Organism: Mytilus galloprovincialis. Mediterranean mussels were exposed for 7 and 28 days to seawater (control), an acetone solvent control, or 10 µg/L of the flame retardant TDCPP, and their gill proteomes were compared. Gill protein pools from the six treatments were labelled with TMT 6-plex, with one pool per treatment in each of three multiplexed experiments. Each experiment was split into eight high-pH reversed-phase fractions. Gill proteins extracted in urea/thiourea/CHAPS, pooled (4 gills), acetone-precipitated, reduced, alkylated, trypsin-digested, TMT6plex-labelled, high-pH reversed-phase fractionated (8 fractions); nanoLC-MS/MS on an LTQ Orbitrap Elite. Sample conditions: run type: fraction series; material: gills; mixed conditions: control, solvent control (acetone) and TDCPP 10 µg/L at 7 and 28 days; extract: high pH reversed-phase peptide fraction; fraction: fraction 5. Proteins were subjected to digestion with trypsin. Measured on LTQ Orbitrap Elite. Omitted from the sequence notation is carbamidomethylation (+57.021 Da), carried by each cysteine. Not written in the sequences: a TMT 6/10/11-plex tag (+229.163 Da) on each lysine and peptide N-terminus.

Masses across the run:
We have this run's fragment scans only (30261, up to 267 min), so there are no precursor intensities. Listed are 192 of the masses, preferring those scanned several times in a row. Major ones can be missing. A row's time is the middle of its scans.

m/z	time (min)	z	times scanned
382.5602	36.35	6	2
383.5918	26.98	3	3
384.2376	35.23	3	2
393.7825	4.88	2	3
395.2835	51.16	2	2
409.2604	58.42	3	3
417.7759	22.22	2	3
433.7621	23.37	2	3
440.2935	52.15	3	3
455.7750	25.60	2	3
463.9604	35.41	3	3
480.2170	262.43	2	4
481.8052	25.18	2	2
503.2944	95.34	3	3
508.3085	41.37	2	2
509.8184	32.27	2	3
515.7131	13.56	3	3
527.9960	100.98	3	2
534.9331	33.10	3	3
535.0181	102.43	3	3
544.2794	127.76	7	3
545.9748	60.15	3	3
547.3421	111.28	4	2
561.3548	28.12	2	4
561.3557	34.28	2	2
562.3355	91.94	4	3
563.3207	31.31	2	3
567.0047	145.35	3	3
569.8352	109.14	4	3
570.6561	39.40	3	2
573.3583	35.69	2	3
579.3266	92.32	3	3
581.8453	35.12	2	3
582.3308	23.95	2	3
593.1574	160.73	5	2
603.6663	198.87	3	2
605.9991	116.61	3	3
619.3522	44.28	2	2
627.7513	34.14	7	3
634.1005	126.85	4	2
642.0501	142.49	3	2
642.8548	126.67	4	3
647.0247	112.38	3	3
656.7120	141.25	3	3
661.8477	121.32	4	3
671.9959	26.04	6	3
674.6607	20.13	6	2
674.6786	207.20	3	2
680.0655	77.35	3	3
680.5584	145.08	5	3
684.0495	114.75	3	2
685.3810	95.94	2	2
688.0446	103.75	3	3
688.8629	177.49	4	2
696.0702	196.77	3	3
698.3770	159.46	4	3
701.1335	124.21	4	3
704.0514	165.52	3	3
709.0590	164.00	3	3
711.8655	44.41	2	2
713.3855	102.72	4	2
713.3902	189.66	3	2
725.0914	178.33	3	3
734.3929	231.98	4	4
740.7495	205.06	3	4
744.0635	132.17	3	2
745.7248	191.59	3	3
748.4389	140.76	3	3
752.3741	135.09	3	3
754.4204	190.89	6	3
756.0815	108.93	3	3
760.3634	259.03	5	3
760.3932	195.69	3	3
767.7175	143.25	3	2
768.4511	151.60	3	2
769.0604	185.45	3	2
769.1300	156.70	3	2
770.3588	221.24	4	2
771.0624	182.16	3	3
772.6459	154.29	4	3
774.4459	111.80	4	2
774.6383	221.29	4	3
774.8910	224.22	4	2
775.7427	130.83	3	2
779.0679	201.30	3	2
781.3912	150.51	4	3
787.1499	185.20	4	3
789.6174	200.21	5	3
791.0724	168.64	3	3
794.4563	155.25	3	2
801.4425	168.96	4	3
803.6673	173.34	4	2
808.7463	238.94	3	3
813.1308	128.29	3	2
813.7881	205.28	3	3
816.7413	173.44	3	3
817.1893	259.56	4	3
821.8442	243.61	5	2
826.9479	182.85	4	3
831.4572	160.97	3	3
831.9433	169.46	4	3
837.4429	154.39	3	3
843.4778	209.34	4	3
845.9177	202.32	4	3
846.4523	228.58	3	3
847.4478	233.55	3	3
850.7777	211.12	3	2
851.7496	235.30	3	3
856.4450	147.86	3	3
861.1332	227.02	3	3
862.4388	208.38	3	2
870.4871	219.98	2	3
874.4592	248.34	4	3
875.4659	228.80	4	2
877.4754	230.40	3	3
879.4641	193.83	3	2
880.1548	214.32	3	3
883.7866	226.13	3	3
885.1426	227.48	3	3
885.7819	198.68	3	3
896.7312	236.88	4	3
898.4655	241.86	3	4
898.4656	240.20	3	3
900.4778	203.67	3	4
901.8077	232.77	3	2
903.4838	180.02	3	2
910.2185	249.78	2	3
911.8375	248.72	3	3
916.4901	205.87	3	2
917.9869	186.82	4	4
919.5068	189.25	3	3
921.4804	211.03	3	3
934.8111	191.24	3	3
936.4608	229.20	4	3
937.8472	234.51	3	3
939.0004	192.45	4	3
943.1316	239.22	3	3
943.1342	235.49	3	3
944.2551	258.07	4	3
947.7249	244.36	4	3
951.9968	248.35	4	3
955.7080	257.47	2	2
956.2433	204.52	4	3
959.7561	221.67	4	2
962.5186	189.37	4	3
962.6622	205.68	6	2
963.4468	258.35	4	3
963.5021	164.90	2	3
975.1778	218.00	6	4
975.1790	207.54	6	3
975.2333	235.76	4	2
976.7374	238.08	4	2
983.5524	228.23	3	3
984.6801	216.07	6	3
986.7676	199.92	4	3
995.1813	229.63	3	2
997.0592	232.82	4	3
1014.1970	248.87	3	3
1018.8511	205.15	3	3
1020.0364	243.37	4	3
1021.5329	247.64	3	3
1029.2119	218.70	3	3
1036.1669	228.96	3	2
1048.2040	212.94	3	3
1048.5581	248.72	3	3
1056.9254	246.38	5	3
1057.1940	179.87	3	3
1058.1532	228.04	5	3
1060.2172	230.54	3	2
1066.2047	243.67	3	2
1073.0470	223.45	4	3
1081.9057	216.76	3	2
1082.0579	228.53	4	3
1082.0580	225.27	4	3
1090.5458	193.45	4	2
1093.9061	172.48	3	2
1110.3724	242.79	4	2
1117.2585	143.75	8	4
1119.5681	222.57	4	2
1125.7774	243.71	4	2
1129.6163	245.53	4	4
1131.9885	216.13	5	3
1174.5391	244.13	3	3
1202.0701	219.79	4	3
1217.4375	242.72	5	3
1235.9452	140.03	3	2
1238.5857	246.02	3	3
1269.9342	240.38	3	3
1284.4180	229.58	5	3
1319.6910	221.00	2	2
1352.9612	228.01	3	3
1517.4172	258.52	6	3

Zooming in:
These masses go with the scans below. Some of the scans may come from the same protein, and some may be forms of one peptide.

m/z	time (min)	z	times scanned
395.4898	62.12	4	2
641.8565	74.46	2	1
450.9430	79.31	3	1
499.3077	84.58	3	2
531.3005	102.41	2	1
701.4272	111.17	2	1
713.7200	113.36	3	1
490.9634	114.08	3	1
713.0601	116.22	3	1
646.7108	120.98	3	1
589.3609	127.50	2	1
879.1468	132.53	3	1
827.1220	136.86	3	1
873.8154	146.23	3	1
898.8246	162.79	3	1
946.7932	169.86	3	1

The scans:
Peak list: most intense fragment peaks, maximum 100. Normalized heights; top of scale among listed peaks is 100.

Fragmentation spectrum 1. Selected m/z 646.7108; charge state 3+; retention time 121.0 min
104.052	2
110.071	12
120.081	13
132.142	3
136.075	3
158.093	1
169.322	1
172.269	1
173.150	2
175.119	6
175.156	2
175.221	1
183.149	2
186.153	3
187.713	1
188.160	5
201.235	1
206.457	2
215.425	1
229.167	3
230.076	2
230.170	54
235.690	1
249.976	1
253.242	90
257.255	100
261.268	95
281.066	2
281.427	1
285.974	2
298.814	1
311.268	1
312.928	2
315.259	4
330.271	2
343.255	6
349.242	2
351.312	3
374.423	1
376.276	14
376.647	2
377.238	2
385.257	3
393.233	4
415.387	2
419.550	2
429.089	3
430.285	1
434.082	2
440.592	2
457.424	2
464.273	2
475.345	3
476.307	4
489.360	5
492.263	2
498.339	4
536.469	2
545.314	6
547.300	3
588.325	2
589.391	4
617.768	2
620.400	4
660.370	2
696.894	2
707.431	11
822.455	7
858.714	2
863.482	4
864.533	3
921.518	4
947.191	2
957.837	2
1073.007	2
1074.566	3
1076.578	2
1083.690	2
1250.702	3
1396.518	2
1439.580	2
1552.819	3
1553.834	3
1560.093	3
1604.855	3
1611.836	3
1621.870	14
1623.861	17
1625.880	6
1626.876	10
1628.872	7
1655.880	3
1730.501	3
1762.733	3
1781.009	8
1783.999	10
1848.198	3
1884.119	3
Match: LSDKDVDSMIK 90%
Source protein: Sulfhydryl light chain (MGAL_10B062531, A0A8B6FVU8)
Assignments: whole tag at 230.170 | y1 at 376.276 | y4 at 707.431 | y5 at 822.455 | b1 at 343.255 | b3 at 545.314 | y2 at 489.360 | y3 at 620.400 | a1 at 315.259 | M immonium at 104.052 | b2 at 430.285

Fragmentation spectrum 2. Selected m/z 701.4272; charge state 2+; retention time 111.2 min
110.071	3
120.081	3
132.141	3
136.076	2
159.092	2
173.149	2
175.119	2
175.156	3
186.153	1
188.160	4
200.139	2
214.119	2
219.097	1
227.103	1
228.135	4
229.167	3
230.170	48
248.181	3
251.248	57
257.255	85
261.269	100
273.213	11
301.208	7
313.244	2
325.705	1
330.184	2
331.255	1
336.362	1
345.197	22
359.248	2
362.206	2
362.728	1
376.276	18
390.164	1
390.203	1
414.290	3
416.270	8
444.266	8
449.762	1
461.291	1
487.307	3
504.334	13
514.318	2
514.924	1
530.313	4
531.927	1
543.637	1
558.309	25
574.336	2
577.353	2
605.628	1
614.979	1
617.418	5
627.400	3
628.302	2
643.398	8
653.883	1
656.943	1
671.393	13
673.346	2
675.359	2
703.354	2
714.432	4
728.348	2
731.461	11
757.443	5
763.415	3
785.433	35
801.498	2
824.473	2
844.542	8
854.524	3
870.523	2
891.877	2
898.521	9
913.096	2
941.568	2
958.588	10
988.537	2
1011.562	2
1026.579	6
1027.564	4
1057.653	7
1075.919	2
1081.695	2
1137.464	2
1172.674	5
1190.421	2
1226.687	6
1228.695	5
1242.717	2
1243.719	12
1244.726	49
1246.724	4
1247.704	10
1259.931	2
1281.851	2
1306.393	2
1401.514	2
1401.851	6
Match: DVNLNIQK 99%
Source protein: Transglutaminase 1 (MGAL_10B021275, A0A8B6FEN0)
Assignments: whole tag at 230.170 | b5 at 785.433 | b3 at 558.309 | b1 at 345.197 | y1 at 376.276 | b4 at 671.393 | y2 at 504.334 | y4 at 731.461 | y6 at 958.588 | b6 at 898.521 | a4 at 643.398 | a2 at 416.270 | y5 at 844.542 | b2 at 444.266 | y7 at 1057.653 | p at 1401.851 | b7 at 1026.579 | a5 at 757.443 | y3 at 617.418 | a3 at 530.313 | y4-NH3 at 714.432 | y2-NH3 at 487.307 | a6 at 870.523 | y1-NH3 at 359.248 | y6-NH3 at 941.568

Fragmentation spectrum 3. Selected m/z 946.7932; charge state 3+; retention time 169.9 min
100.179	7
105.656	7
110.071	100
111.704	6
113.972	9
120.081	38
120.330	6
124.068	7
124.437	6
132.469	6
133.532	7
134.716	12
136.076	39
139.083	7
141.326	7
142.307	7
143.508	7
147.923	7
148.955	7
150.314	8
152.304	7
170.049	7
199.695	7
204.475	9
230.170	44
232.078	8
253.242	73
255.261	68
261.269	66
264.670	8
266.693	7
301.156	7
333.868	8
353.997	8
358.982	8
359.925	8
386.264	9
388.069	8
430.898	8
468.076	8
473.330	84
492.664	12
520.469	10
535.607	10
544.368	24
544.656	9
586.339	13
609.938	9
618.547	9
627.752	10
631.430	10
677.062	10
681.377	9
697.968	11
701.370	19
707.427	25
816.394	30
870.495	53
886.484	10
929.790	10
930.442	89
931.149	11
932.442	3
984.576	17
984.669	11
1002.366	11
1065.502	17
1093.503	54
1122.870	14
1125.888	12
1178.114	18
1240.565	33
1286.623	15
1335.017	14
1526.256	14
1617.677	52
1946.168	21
Match: INEDDNYFFDDTHLYYAPK 99%
Source protein: Uncharacterized protein (MGAL_10B081893, A0A8B6C383)
Assignments: H immonium at 110.071 | b6 at 930.442 | y2 at 473.330 | b7 at 1093.503 | y5 at 870.495 | b11 at 1617.677 | whole tag at 230.170 | Y immonium at 136.076 | F immonium at 120.081 | b8 at 1240.565 | b5 at 816.394 | y4 at 707.427 | y3 at 544.368 | b4 at 701.370 | a7 at 1065.502 | b3 at 586.339

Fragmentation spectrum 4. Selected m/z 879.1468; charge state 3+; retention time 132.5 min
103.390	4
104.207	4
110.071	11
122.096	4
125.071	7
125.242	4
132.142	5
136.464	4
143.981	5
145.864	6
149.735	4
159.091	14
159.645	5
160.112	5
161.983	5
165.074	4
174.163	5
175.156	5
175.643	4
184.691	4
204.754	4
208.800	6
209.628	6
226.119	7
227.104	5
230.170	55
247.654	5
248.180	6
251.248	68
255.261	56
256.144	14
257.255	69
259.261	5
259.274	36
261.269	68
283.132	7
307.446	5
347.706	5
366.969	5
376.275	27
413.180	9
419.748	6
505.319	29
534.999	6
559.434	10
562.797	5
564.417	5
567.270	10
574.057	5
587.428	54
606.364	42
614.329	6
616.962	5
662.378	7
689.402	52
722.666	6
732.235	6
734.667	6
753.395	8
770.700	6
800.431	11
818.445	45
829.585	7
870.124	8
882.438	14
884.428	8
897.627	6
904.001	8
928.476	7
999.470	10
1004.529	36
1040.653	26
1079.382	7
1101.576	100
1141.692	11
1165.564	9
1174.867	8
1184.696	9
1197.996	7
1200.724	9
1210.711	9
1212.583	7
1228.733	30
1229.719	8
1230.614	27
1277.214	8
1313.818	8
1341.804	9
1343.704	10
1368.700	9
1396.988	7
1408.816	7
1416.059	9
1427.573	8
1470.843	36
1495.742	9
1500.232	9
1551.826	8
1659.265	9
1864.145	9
Match: KPQLDTSIEPWEM[Oxidation]TEK 99%
Source protein: Selenium-binding protein 1 (MGAL_10B044391, A0A8B6CP85)
Assignments: y7-CH4SO at 1101.576 | whole tag at 230.170 | b1 at 587.428 | y4-CH4SO at 689.402 | y5-CH4SO at 818.445 | y3 at 606.364 | b9 at 1470.843 | b7 at 1228.733 | y2 at 505.319 | y1 at 376.275 | y8-CH4SO at 1230.614 | b5 at 1040.653 | W immonium at 159.091 | y5 at 882.438 | b6 at 1141.692 | y9-CH4SO at 1343.704 | a1 at 559.434 | a7 at 1200.724 | b8 at 1341.804 | internal-EPW at 413.180 | b7-H2O at 1210.711 | y7 at 1165.564 | y4 at 753.395 | a8 at 1313.818

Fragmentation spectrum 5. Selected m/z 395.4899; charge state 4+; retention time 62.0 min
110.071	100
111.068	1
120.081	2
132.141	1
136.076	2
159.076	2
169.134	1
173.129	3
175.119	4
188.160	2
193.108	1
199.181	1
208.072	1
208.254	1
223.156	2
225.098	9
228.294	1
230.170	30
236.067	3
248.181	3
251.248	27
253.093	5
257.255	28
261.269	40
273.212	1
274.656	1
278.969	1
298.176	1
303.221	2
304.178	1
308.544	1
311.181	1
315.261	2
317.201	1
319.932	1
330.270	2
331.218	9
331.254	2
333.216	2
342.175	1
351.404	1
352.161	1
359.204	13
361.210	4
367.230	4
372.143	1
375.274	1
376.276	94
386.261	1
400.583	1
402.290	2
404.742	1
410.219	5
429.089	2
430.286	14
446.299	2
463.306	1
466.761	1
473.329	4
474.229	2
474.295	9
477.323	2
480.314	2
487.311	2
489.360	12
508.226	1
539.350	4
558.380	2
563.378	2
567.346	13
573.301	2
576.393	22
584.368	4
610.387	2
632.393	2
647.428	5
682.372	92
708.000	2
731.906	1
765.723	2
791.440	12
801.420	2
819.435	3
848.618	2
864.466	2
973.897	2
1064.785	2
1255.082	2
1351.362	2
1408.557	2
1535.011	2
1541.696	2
Match: TVHDHIASLK 99%
Source protein: Poly [ADP-ribose] polymerase (MGAL_10B072802, A0A8B6CNC1)
Assignments: H immonium at 110.071 | y1 at 376.276 | b4 at 682.372 | whole tag at 230.170 | y3 at 576.393 | b2 at 430.286 | b3 at 567.346 | a5 at 791.440 | y2 at 489.360 | internal-HD-CO at 225.098 | b1 at 331.218 | b5++ at 410.219 | y4 at 647.428 | internal-HD at 253.093 | a3 at 539.350 | b5 at 819.435 | b5-H2O at 801.420 | y3-H2O at 558.380 | internal-AS at 159.076 | a1 at 303.221 | a2 at 402.290 | internal-VHD at 352.161 | b6++ at 466.761

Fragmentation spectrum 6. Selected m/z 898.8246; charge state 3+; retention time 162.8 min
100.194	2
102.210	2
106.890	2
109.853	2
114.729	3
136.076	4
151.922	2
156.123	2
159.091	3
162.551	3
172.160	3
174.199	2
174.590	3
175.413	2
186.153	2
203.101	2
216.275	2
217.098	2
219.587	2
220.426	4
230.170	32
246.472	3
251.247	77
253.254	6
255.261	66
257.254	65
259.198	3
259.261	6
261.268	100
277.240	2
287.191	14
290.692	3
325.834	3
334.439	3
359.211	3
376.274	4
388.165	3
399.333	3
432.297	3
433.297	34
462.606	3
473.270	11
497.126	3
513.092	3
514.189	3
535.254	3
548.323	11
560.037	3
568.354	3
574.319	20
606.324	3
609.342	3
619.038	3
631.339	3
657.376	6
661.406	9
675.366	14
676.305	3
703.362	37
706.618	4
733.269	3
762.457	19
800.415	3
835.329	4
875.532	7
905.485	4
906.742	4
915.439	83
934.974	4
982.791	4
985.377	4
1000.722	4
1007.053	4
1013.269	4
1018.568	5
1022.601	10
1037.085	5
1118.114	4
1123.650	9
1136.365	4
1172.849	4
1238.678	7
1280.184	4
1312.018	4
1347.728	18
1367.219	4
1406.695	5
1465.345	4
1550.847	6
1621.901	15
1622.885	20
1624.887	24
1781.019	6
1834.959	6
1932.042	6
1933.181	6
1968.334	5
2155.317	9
Match: GWTEPDPSKDTFLTLDGK 99%
Source protein: Poly [ADP-ribose] polymerase (MGAL_10B072802, A0A8B6CNC1)
Assignments: b6 at 915.439 | b4 at 703.362 | y2 at 433.297 | whole tag at 230.170 | b3 at 574.319 | y5 at 762.457 | p++ at 1347.728 | b1 at 287.191 | a4 at 675.366 | y3 at 548.323 | b2 at 473.270 | y7 at 1022.601 | y4 at 661.406 | y8 at 1123.650 | y6 at 875.532 | y9 at 1238.678 | internal-DPSK at 657.376 | internal-PSKDTF at 905.485 | y1 at 376.274 | b5 at 800.415 | a1 at 259.198 | W immonium at 159.091

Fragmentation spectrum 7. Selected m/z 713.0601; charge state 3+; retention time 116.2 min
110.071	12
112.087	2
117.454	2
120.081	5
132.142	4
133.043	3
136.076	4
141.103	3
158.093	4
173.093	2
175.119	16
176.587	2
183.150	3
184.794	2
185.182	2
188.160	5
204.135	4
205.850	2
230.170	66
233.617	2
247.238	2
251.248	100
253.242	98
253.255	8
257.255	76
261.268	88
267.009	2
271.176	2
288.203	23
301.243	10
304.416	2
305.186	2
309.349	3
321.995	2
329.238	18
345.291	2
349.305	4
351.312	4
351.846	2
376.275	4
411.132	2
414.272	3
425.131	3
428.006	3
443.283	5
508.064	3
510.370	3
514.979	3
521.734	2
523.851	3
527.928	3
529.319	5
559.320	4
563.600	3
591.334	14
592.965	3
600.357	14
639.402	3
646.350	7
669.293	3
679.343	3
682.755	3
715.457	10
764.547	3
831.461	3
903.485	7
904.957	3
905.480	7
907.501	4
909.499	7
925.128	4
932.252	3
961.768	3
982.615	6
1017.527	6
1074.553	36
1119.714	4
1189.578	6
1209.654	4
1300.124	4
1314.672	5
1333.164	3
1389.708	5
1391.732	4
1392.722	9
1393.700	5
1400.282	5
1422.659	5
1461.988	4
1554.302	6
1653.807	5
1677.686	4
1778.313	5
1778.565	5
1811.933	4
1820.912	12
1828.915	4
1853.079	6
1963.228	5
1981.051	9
Match: VFDKDGNGSISAAELR 99%
Source protein: a variant or close relative of Sulfhydryl light chain (MGAL_10B062531, A0A8B6FVU8)
Assignments: whole tag at 230.170 | y11 at 1074.553 | y2 at 288.203 | b1 at 329.238 | y1 at 175.119 | b3 at 591.334 | a1 at 301.243 | y9 at 903.485 | y6 at 646.350 | y10 at 1017.527 | y12 at 1189.578 | F immonium at 120.081 | y5 at 559.320 | y1-NH3 at 158.093 | y2-NH3 at 271.176 | R-NH3 immonium at 112.087

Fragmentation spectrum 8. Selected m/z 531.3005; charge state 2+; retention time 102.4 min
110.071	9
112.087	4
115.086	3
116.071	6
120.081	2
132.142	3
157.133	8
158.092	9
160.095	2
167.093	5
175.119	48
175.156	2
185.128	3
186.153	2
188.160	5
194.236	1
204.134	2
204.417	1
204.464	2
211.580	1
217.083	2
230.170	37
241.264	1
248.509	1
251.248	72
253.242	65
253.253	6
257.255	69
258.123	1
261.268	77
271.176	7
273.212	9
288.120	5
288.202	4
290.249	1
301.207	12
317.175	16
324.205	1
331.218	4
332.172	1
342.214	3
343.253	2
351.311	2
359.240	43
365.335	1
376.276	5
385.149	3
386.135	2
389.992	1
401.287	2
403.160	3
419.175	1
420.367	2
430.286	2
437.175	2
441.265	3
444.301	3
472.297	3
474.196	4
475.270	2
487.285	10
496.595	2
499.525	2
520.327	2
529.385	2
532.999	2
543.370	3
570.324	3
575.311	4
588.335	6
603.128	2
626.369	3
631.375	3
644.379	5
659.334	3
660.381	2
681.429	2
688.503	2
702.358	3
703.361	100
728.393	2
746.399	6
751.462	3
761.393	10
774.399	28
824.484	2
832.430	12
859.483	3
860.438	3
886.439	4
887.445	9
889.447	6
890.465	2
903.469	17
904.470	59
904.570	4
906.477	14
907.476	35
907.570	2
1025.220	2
Match: AWTDAIR 98%
Source protein: NAD(P)H oxidase (H2O2-forming) (MGAL_10B090349, A0A8B6GX76)
Assignments: b4 at 703.361 | y1 at 175.119 | y3 at 359.240 | whole tag at 230.170 | b5 at 774.399 | b1 at 301.207 | b2 at 487.285 | y6 at 761.393 | a1 at 273.212 | y1-NH3 at 158.092 | y2-NH3 at 271.176 | a5 at 746.399 | b3 at 588.335 | internal-TDA at 288.120 | y5 at 575.311 | y2 at 288.202 | R-NH3 immonium at 112.087 | internal-WTDA at 474.196 | y3-NH3 at 342.214 | b3-H2O at 570.324 | internal-WTD at 403.160 | internal-WTD-H2O at 385.149

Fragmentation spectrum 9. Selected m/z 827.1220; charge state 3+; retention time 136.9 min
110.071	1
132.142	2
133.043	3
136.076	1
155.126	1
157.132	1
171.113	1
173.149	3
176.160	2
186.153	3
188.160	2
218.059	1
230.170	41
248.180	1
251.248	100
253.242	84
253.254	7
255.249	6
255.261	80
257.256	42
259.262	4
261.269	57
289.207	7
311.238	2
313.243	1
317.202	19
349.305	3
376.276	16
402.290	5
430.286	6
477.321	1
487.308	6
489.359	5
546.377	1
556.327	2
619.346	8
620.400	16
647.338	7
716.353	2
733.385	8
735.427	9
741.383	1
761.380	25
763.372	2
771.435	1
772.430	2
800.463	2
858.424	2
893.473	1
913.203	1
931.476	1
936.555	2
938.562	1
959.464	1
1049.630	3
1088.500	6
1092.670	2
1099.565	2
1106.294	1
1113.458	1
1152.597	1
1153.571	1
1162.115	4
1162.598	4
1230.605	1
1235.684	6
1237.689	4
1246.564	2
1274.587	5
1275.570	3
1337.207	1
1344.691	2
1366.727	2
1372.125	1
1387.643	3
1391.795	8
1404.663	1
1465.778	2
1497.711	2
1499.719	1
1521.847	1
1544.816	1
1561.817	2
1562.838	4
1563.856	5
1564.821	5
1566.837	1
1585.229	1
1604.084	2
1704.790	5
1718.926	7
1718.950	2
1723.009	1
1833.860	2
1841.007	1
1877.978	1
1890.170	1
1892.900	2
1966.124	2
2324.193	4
Match: SLGCNPTEGELKDMIK 99%
Source protein: a variant or close relative of Sulfhydryl light chain (MGAL_10B062531, A0A8B6FVU8)
Assignments: whole tag at 230.170 | b5 at 761.380 | b1 at 317.202 | y1 at 376.276 | y3 at 620.400 | y4 at 735.427 | a4 at 619.346 | a5 at 733.385 | a1 at 289.207 | b4 at 647.338 | b3 at 487.308 | b2 at 430.286 | a2 at 402.290 | b10 at 1274.587 | y2 at 489.359 | C(cam) immonium at 133.043

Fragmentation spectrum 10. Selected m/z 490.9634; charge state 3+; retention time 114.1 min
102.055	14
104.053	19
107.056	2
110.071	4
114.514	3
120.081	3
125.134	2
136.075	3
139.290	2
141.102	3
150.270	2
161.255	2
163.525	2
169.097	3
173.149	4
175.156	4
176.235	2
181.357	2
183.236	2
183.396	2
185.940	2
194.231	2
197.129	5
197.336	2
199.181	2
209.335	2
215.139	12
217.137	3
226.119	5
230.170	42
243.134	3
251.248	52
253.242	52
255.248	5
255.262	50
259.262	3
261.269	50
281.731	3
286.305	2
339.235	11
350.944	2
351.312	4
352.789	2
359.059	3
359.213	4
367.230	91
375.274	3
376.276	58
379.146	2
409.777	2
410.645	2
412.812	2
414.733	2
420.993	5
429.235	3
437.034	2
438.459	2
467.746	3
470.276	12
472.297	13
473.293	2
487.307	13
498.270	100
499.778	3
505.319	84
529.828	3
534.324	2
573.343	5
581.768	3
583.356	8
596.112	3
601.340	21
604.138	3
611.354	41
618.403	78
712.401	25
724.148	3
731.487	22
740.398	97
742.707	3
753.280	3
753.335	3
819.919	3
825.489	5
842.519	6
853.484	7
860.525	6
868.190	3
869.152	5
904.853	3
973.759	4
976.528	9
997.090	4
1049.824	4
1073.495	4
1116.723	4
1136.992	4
Match: HMIEILEK 98%
Source protein: EF-hand domain-containing protein (MGAL_10B030447, A0A8B6F888)
Assignments: b2 at 498.270 | b4 at 740.398 | b1 at 367.230 | y2 at 505.319 | y3 at 618.403 | y1 at 376.276 | whole tag at 230.170 | b3 at 611.354 | a4 at 712.401 | y4 at 731.487 | M immonium at 104.053 | E immonium at 102.055 | y6++ at 487.307 | a2 at 470.276 | internal-IE-CO at 215.139 | a1 at 339.235 | a3 at 583.356 | b5 at 853.484 | y5-H2O at 842.519 | y5 at 860.525 | a5 at 825.489 | H immonium at 110.071 | internal-IE at 243.134

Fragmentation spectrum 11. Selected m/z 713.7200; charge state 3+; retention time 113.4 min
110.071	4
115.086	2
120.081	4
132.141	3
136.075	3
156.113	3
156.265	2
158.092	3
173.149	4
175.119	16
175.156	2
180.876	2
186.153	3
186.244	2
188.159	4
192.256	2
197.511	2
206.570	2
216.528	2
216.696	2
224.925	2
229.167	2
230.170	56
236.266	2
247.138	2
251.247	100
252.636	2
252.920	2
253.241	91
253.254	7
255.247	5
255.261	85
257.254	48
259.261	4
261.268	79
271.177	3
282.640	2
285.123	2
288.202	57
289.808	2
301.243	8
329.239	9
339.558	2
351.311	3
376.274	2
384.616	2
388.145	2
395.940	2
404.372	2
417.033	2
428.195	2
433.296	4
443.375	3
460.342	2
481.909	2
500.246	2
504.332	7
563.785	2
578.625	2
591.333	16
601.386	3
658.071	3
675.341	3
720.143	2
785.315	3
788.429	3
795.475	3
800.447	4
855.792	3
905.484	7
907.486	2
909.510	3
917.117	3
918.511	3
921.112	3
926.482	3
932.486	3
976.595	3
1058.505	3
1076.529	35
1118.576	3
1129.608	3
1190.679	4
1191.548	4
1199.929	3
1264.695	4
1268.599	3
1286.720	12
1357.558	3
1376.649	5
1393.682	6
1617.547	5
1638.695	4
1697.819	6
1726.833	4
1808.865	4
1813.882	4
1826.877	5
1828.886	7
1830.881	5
Match: VFDKDGSGSISANDLR 99%
Source protein: a variant or close relative of Sulfhydryl light chain (MGAL_10B062531, A0A8B6FVU8)
Assignments: y2 at 288.202 | whole tag at 230.170 | y11 at 1076.529 | b3 at 591.333 | y1 at 175.119 | b1 at 329.239 | a1 at 301.243 | F immonium at 120.081 | b8 at 1264.695 | y12 at 1191.548 | y9 at 932.486 | y6 at 675.341 | b14++ at 926.482 | y1-NH3 at 158.092 | y7 at 788.429 | y2-NH3 at 271.177 | y4-NH3 at 500.246

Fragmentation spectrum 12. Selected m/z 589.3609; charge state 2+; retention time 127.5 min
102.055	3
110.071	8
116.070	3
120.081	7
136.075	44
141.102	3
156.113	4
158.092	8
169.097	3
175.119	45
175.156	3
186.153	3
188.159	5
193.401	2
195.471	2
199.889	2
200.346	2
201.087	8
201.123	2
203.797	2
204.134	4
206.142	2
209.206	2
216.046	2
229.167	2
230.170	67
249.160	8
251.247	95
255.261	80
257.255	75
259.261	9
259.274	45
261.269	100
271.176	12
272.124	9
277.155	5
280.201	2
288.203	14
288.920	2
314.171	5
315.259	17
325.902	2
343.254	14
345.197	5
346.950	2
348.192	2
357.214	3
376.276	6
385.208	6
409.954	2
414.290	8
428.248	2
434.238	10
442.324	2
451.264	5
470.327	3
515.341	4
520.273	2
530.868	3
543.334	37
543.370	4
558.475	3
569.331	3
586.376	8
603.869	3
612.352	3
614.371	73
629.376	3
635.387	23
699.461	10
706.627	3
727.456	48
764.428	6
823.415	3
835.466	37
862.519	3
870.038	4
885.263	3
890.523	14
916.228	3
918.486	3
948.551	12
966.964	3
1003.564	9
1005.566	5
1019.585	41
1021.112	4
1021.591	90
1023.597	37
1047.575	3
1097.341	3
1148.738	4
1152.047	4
Match: IAEAIYLR 99%
Source protein: Heat shock 70 kDa protein 14 (MGAL_10B010577, A0A8B6HDA8)
Assignments: b4 at 614.371 | whole tag at 230.170 | b5 at 727.456 | y1 at 175.119 | Y immonium at 136.075 | y7 at 835.466 | b3 at 543.334 | y5 at 635.387 | a1 at 315.259 | y2 at 288.203 | b6 at 890.523 | b1 at 343.254 | y2-NH3 at 271.176 | a5 at 699.461 | y3-NH3 at 434.238 | internal-AEA at 272.124 | a4 at 586.376 | b2 at 414.290 | y1-NH3 at 158.092 | internal-AEAI at 385.208 | y6 at 764.428 | y3 at 451.264 | internal-EAI at 314.171 | a3 at 515.341 | a6 at 862.519 | E immonium at 102.055 | internal-AIY at 348.192

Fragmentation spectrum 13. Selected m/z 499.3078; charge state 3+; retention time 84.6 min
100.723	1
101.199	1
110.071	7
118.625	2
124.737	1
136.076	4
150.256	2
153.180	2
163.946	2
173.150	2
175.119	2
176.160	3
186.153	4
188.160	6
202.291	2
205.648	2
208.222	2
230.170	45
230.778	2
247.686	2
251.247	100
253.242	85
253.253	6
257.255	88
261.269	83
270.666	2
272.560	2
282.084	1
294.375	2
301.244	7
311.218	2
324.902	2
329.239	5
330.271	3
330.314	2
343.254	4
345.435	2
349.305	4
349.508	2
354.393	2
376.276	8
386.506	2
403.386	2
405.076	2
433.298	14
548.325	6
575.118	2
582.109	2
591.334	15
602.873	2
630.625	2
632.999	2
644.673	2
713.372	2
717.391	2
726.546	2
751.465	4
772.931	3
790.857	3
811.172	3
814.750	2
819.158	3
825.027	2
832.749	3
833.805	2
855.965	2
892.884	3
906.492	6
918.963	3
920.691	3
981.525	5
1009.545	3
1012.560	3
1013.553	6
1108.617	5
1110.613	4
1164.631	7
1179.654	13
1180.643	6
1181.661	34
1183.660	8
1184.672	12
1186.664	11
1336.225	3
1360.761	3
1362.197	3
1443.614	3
Match: VFDKDGK 55%
Source protein: a variant or close relative of Sulfhydryl light chain (MGAL_10B062531, A0A8B6FVU8), if the peptide is right
Assignments: whole tag at 230.170 | b3 at 591.334 | y2 at 433.298 | y1 at 376.276 | a1 at 301.244 | y3 at 548.325 | b1 at 329.239

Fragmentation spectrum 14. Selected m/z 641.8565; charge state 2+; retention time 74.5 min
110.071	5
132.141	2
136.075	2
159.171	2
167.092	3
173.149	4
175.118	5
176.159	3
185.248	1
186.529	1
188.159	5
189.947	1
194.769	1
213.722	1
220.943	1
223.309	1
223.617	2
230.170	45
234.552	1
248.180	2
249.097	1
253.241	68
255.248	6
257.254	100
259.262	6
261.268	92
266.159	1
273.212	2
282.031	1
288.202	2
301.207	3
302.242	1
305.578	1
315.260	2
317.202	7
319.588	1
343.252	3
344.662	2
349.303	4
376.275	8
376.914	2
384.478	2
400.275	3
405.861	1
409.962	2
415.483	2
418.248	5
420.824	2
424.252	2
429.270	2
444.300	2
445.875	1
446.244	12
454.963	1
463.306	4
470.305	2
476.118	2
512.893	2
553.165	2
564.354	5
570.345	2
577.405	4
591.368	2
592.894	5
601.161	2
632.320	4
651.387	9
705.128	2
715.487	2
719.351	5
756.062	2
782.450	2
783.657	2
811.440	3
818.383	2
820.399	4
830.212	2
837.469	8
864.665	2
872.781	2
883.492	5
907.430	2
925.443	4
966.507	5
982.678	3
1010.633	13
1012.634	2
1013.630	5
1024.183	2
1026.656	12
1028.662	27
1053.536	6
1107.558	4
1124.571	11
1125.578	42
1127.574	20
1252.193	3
Match: SEWSTSK 90%
Source protein: Transglutaminase 1 (MGAL_10B021275, A0A8B6FEN0)
Assignments: whole tag at 230.170 | b2 at 446.244 | y4 at 651.387 | y5 at 837.469 | y1 at 376.275 | b1 at 317.202 | y6 at 966.507 | b4 at 719.351 | y3 at 564.354 | a2 at 418.248 | b5 at 820.399 | y2 at 463.306 | b3 at 632.320 | b6 at 907.430

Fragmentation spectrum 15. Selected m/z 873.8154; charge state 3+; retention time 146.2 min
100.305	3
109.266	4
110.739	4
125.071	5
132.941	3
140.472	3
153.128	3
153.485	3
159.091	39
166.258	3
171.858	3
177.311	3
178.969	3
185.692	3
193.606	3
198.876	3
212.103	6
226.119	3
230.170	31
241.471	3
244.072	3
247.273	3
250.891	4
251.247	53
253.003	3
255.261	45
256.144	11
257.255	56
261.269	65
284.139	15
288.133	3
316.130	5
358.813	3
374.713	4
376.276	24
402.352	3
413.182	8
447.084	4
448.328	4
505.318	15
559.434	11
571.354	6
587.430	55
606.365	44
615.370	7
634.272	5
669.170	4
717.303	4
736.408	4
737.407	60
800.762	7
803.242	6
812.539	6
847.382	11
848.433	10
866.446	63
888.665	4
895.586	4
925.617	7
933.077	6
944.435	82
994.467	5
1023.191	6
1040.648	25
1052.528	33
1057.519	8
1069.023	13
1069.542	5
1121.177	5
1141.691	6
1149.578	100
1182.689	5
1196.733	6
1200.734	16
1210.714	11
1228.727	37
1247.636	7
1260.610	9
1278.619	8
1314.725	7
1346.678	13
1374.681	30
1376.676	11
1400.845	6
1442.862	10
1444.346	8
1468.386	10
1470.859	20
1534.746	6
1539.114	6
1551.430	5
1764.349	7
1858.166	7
Against scan 4, the neutral mass is about 15.99 Da lighter. Recurring here: that scan's b1, b5, b6, b7, b9, y1, y2 and y3. Shifted by that mass: scan 4's y4 to 737.407, y5 to 866.446, y7 to 1149.578.
Match: KPQLDTSIEPWEMTEK 99%
Source protein: Selenium-binding protein 1 (MGAL_10B044391, A0A8B6CP85)
Assignments: y7 at 1149.578 | y5 at 866.446 | y4 at 737.407 | b1 at 587.430 | y3 at 606.365 | W immonium at 159.091 | b7 at 1228.727 | y6 at 1052.528 | whole tag at 230.170 | y9-NH3 at 1374.681 | b5 at 1040.648 | y1 at 376.276 | b9 at 1470.859 | a7 at 1200.734 | y2 at 505.318 | internal-PW at 284.139 | internal-PW-CO at 256.144 | b7-H2O at 1210.714 | a1 at 559.434 | a9 at 1442.862 | y5-H2O at 848.433 | y8-H2O at 1260.610 | internal-EPW at 413.182 | y8 at 1278.619 | b4 at 925.617 | b6++ at 571.354 | b6 at 1141.691 | b3 at 812.539 | internal-WE at 316.130 | internal-WE-CO at 288.133 | internal-PQ at 226.119
Probably co-isolated: RWEATSEVGEWIPNVNAGGCR (3+), giving y6 at 634.272 | y8 at 847.382 | y9 at 944.435 | y10 at 1057.519

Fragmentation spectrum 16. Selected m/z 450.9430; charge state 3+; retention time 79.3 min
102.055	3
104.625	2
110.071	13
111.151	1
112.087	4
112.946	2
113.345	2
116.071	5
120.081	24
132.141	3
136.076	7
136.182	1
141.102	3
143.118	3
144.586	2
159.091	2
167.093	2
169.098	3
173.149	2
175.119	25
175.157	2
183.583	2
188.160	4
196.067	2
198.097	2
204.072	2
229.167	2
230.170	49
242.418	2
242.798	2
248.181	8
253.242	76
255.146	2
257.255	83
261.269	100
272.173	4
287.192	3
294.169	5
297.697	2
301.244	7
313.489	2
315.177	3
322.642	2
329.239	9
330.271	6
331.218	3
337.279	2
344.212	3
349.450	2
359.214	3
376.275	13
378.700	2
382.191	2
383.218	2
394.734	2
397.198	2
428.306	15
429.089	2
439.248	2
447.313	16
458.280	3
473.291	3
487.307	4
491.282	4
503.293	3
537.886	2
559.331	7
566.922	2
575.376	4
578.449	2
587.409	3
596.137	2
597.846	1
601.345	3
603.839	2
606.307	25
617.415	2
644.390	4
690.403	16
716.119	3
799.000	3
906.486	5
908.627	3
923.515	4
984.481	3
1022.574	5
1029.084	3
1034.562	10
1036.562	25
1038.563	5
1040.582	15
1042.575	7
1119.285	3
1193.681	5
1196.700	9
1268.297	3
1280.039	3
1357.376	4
Match: VVFDKER 95%
Source protein: NAD(P)H oxidase (H2O2-forming) (MGAL_10B090349, A0A8B6GX76)
Assignments: whole tag at 230.170 | y1 at 175.119 | F immonium at 120.081 | b4 at 690.403 | b2 at 428.306 | b1 at 329.239 | a1 at 301.244 | y5-NH3 at 906.486 | y5 at 923.515 | y3-NH3 at 644.390 | b3 at 575.376 | R-NH3 immonium at 112.087 | E immonium at 102.055

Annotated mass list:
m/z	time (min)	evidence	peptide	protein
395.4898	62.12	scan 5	TVHDHIASLK	Poly [ADP-ribose] polymerase (A0A8B6CNC1)
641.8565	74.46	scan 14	SEWSTSK	Transglutaminase 1 (A0A8B6FEN0)
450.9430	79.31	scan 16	VVFDKER	NAD(P)H oxidase (H2O2-forming) (A0A8B6GX76)
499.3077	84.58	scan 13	VFDKDGK (uncertain)	a variant or close relative of Sulfhydryl light chain (A0A8B6FVU8), if the peptide is right
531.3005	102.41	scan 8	AWTDAIR	NAD(P)H oxidase (H2O2-forming) (A0A8B6GX76)
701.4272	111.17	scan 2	DVNLNIQK	Transglutaminase 1 (A0A8B6FEN0)
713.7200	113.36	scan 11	VFDKDGSGSISANDLR	a variant or close relative of Sulfhydryl light chain (A0A8B6FVU8)
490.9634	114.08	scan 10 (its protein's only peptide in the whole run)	HMIEILEK	EF-hand domain-containing protein (A0A8B6F888) (rests on one peptide)
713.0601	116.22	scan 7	VFDKDGNGSISAAELR	a variant or close relative of Sulfhydryl light chain (A0A8B6FVU8)
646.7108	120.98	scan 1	LSDKDVDSMIK	Sulfhydryl light chain (A0A8B6FVU8)
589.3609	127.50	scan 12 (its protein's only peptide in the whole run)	IAEAIYLR	Heat shock 70 kDa protein 14 (A0A8B6HDA8) (rests on one peptide)
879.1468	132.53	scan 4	KPQLDTSIEPWEM[Oxidation]TEK	Selenium-binding protein 1 (A0A8B6CP85)
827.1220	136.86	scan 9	SLGCNPTEGELKDMIK	a variant or close relative of Sulfhydryl light chain (A0A8B6FVU8)
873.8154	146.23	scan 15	KPQLDTSIEPWEMTEK	Selenium-binding protein 1 (A0A8B6CP85)
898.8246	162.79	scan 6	GWTEPDPSKDTFLTLDGK	Poly [ADP-ribose] polymerase (A0A8B6CNC1)
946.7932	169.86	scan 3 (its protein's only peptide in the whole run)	INEDDNYFFDDTHLYYAPK	Uncharacterized protein (A0A8B6C383) (rests on one peptide)

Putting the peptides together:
- Scans 1, 7, 9 and 11: 4 peptides of Sulfhydryl light chain (MGAL_10B062531, A0A8B6FVU8) or of its close relatives. Scan 13 may belong here too.
- Scans 2 and 14: 2 peptides of Transglutaminase 1 (MGAL_10B021275, A0A8B6FEN0). These scans cover residues 75-82 and 747-753 of its 787 residues.
- Scans 5 and 6: 2 peptides of Poly [ADP-ribose] polymerase (MGAL_10B072802, A0A8B6CNC1). These scans cover residues 29-38 and 467-484 of its 528 residues.
- Scans 8 and 16: 2 peptides of NAD(P)H oxidase (H2O2-forming) (MGAL_10B090349, A0A8B6GX76). These scans cover residues 179-185 and 708-714 of its 1571 residues.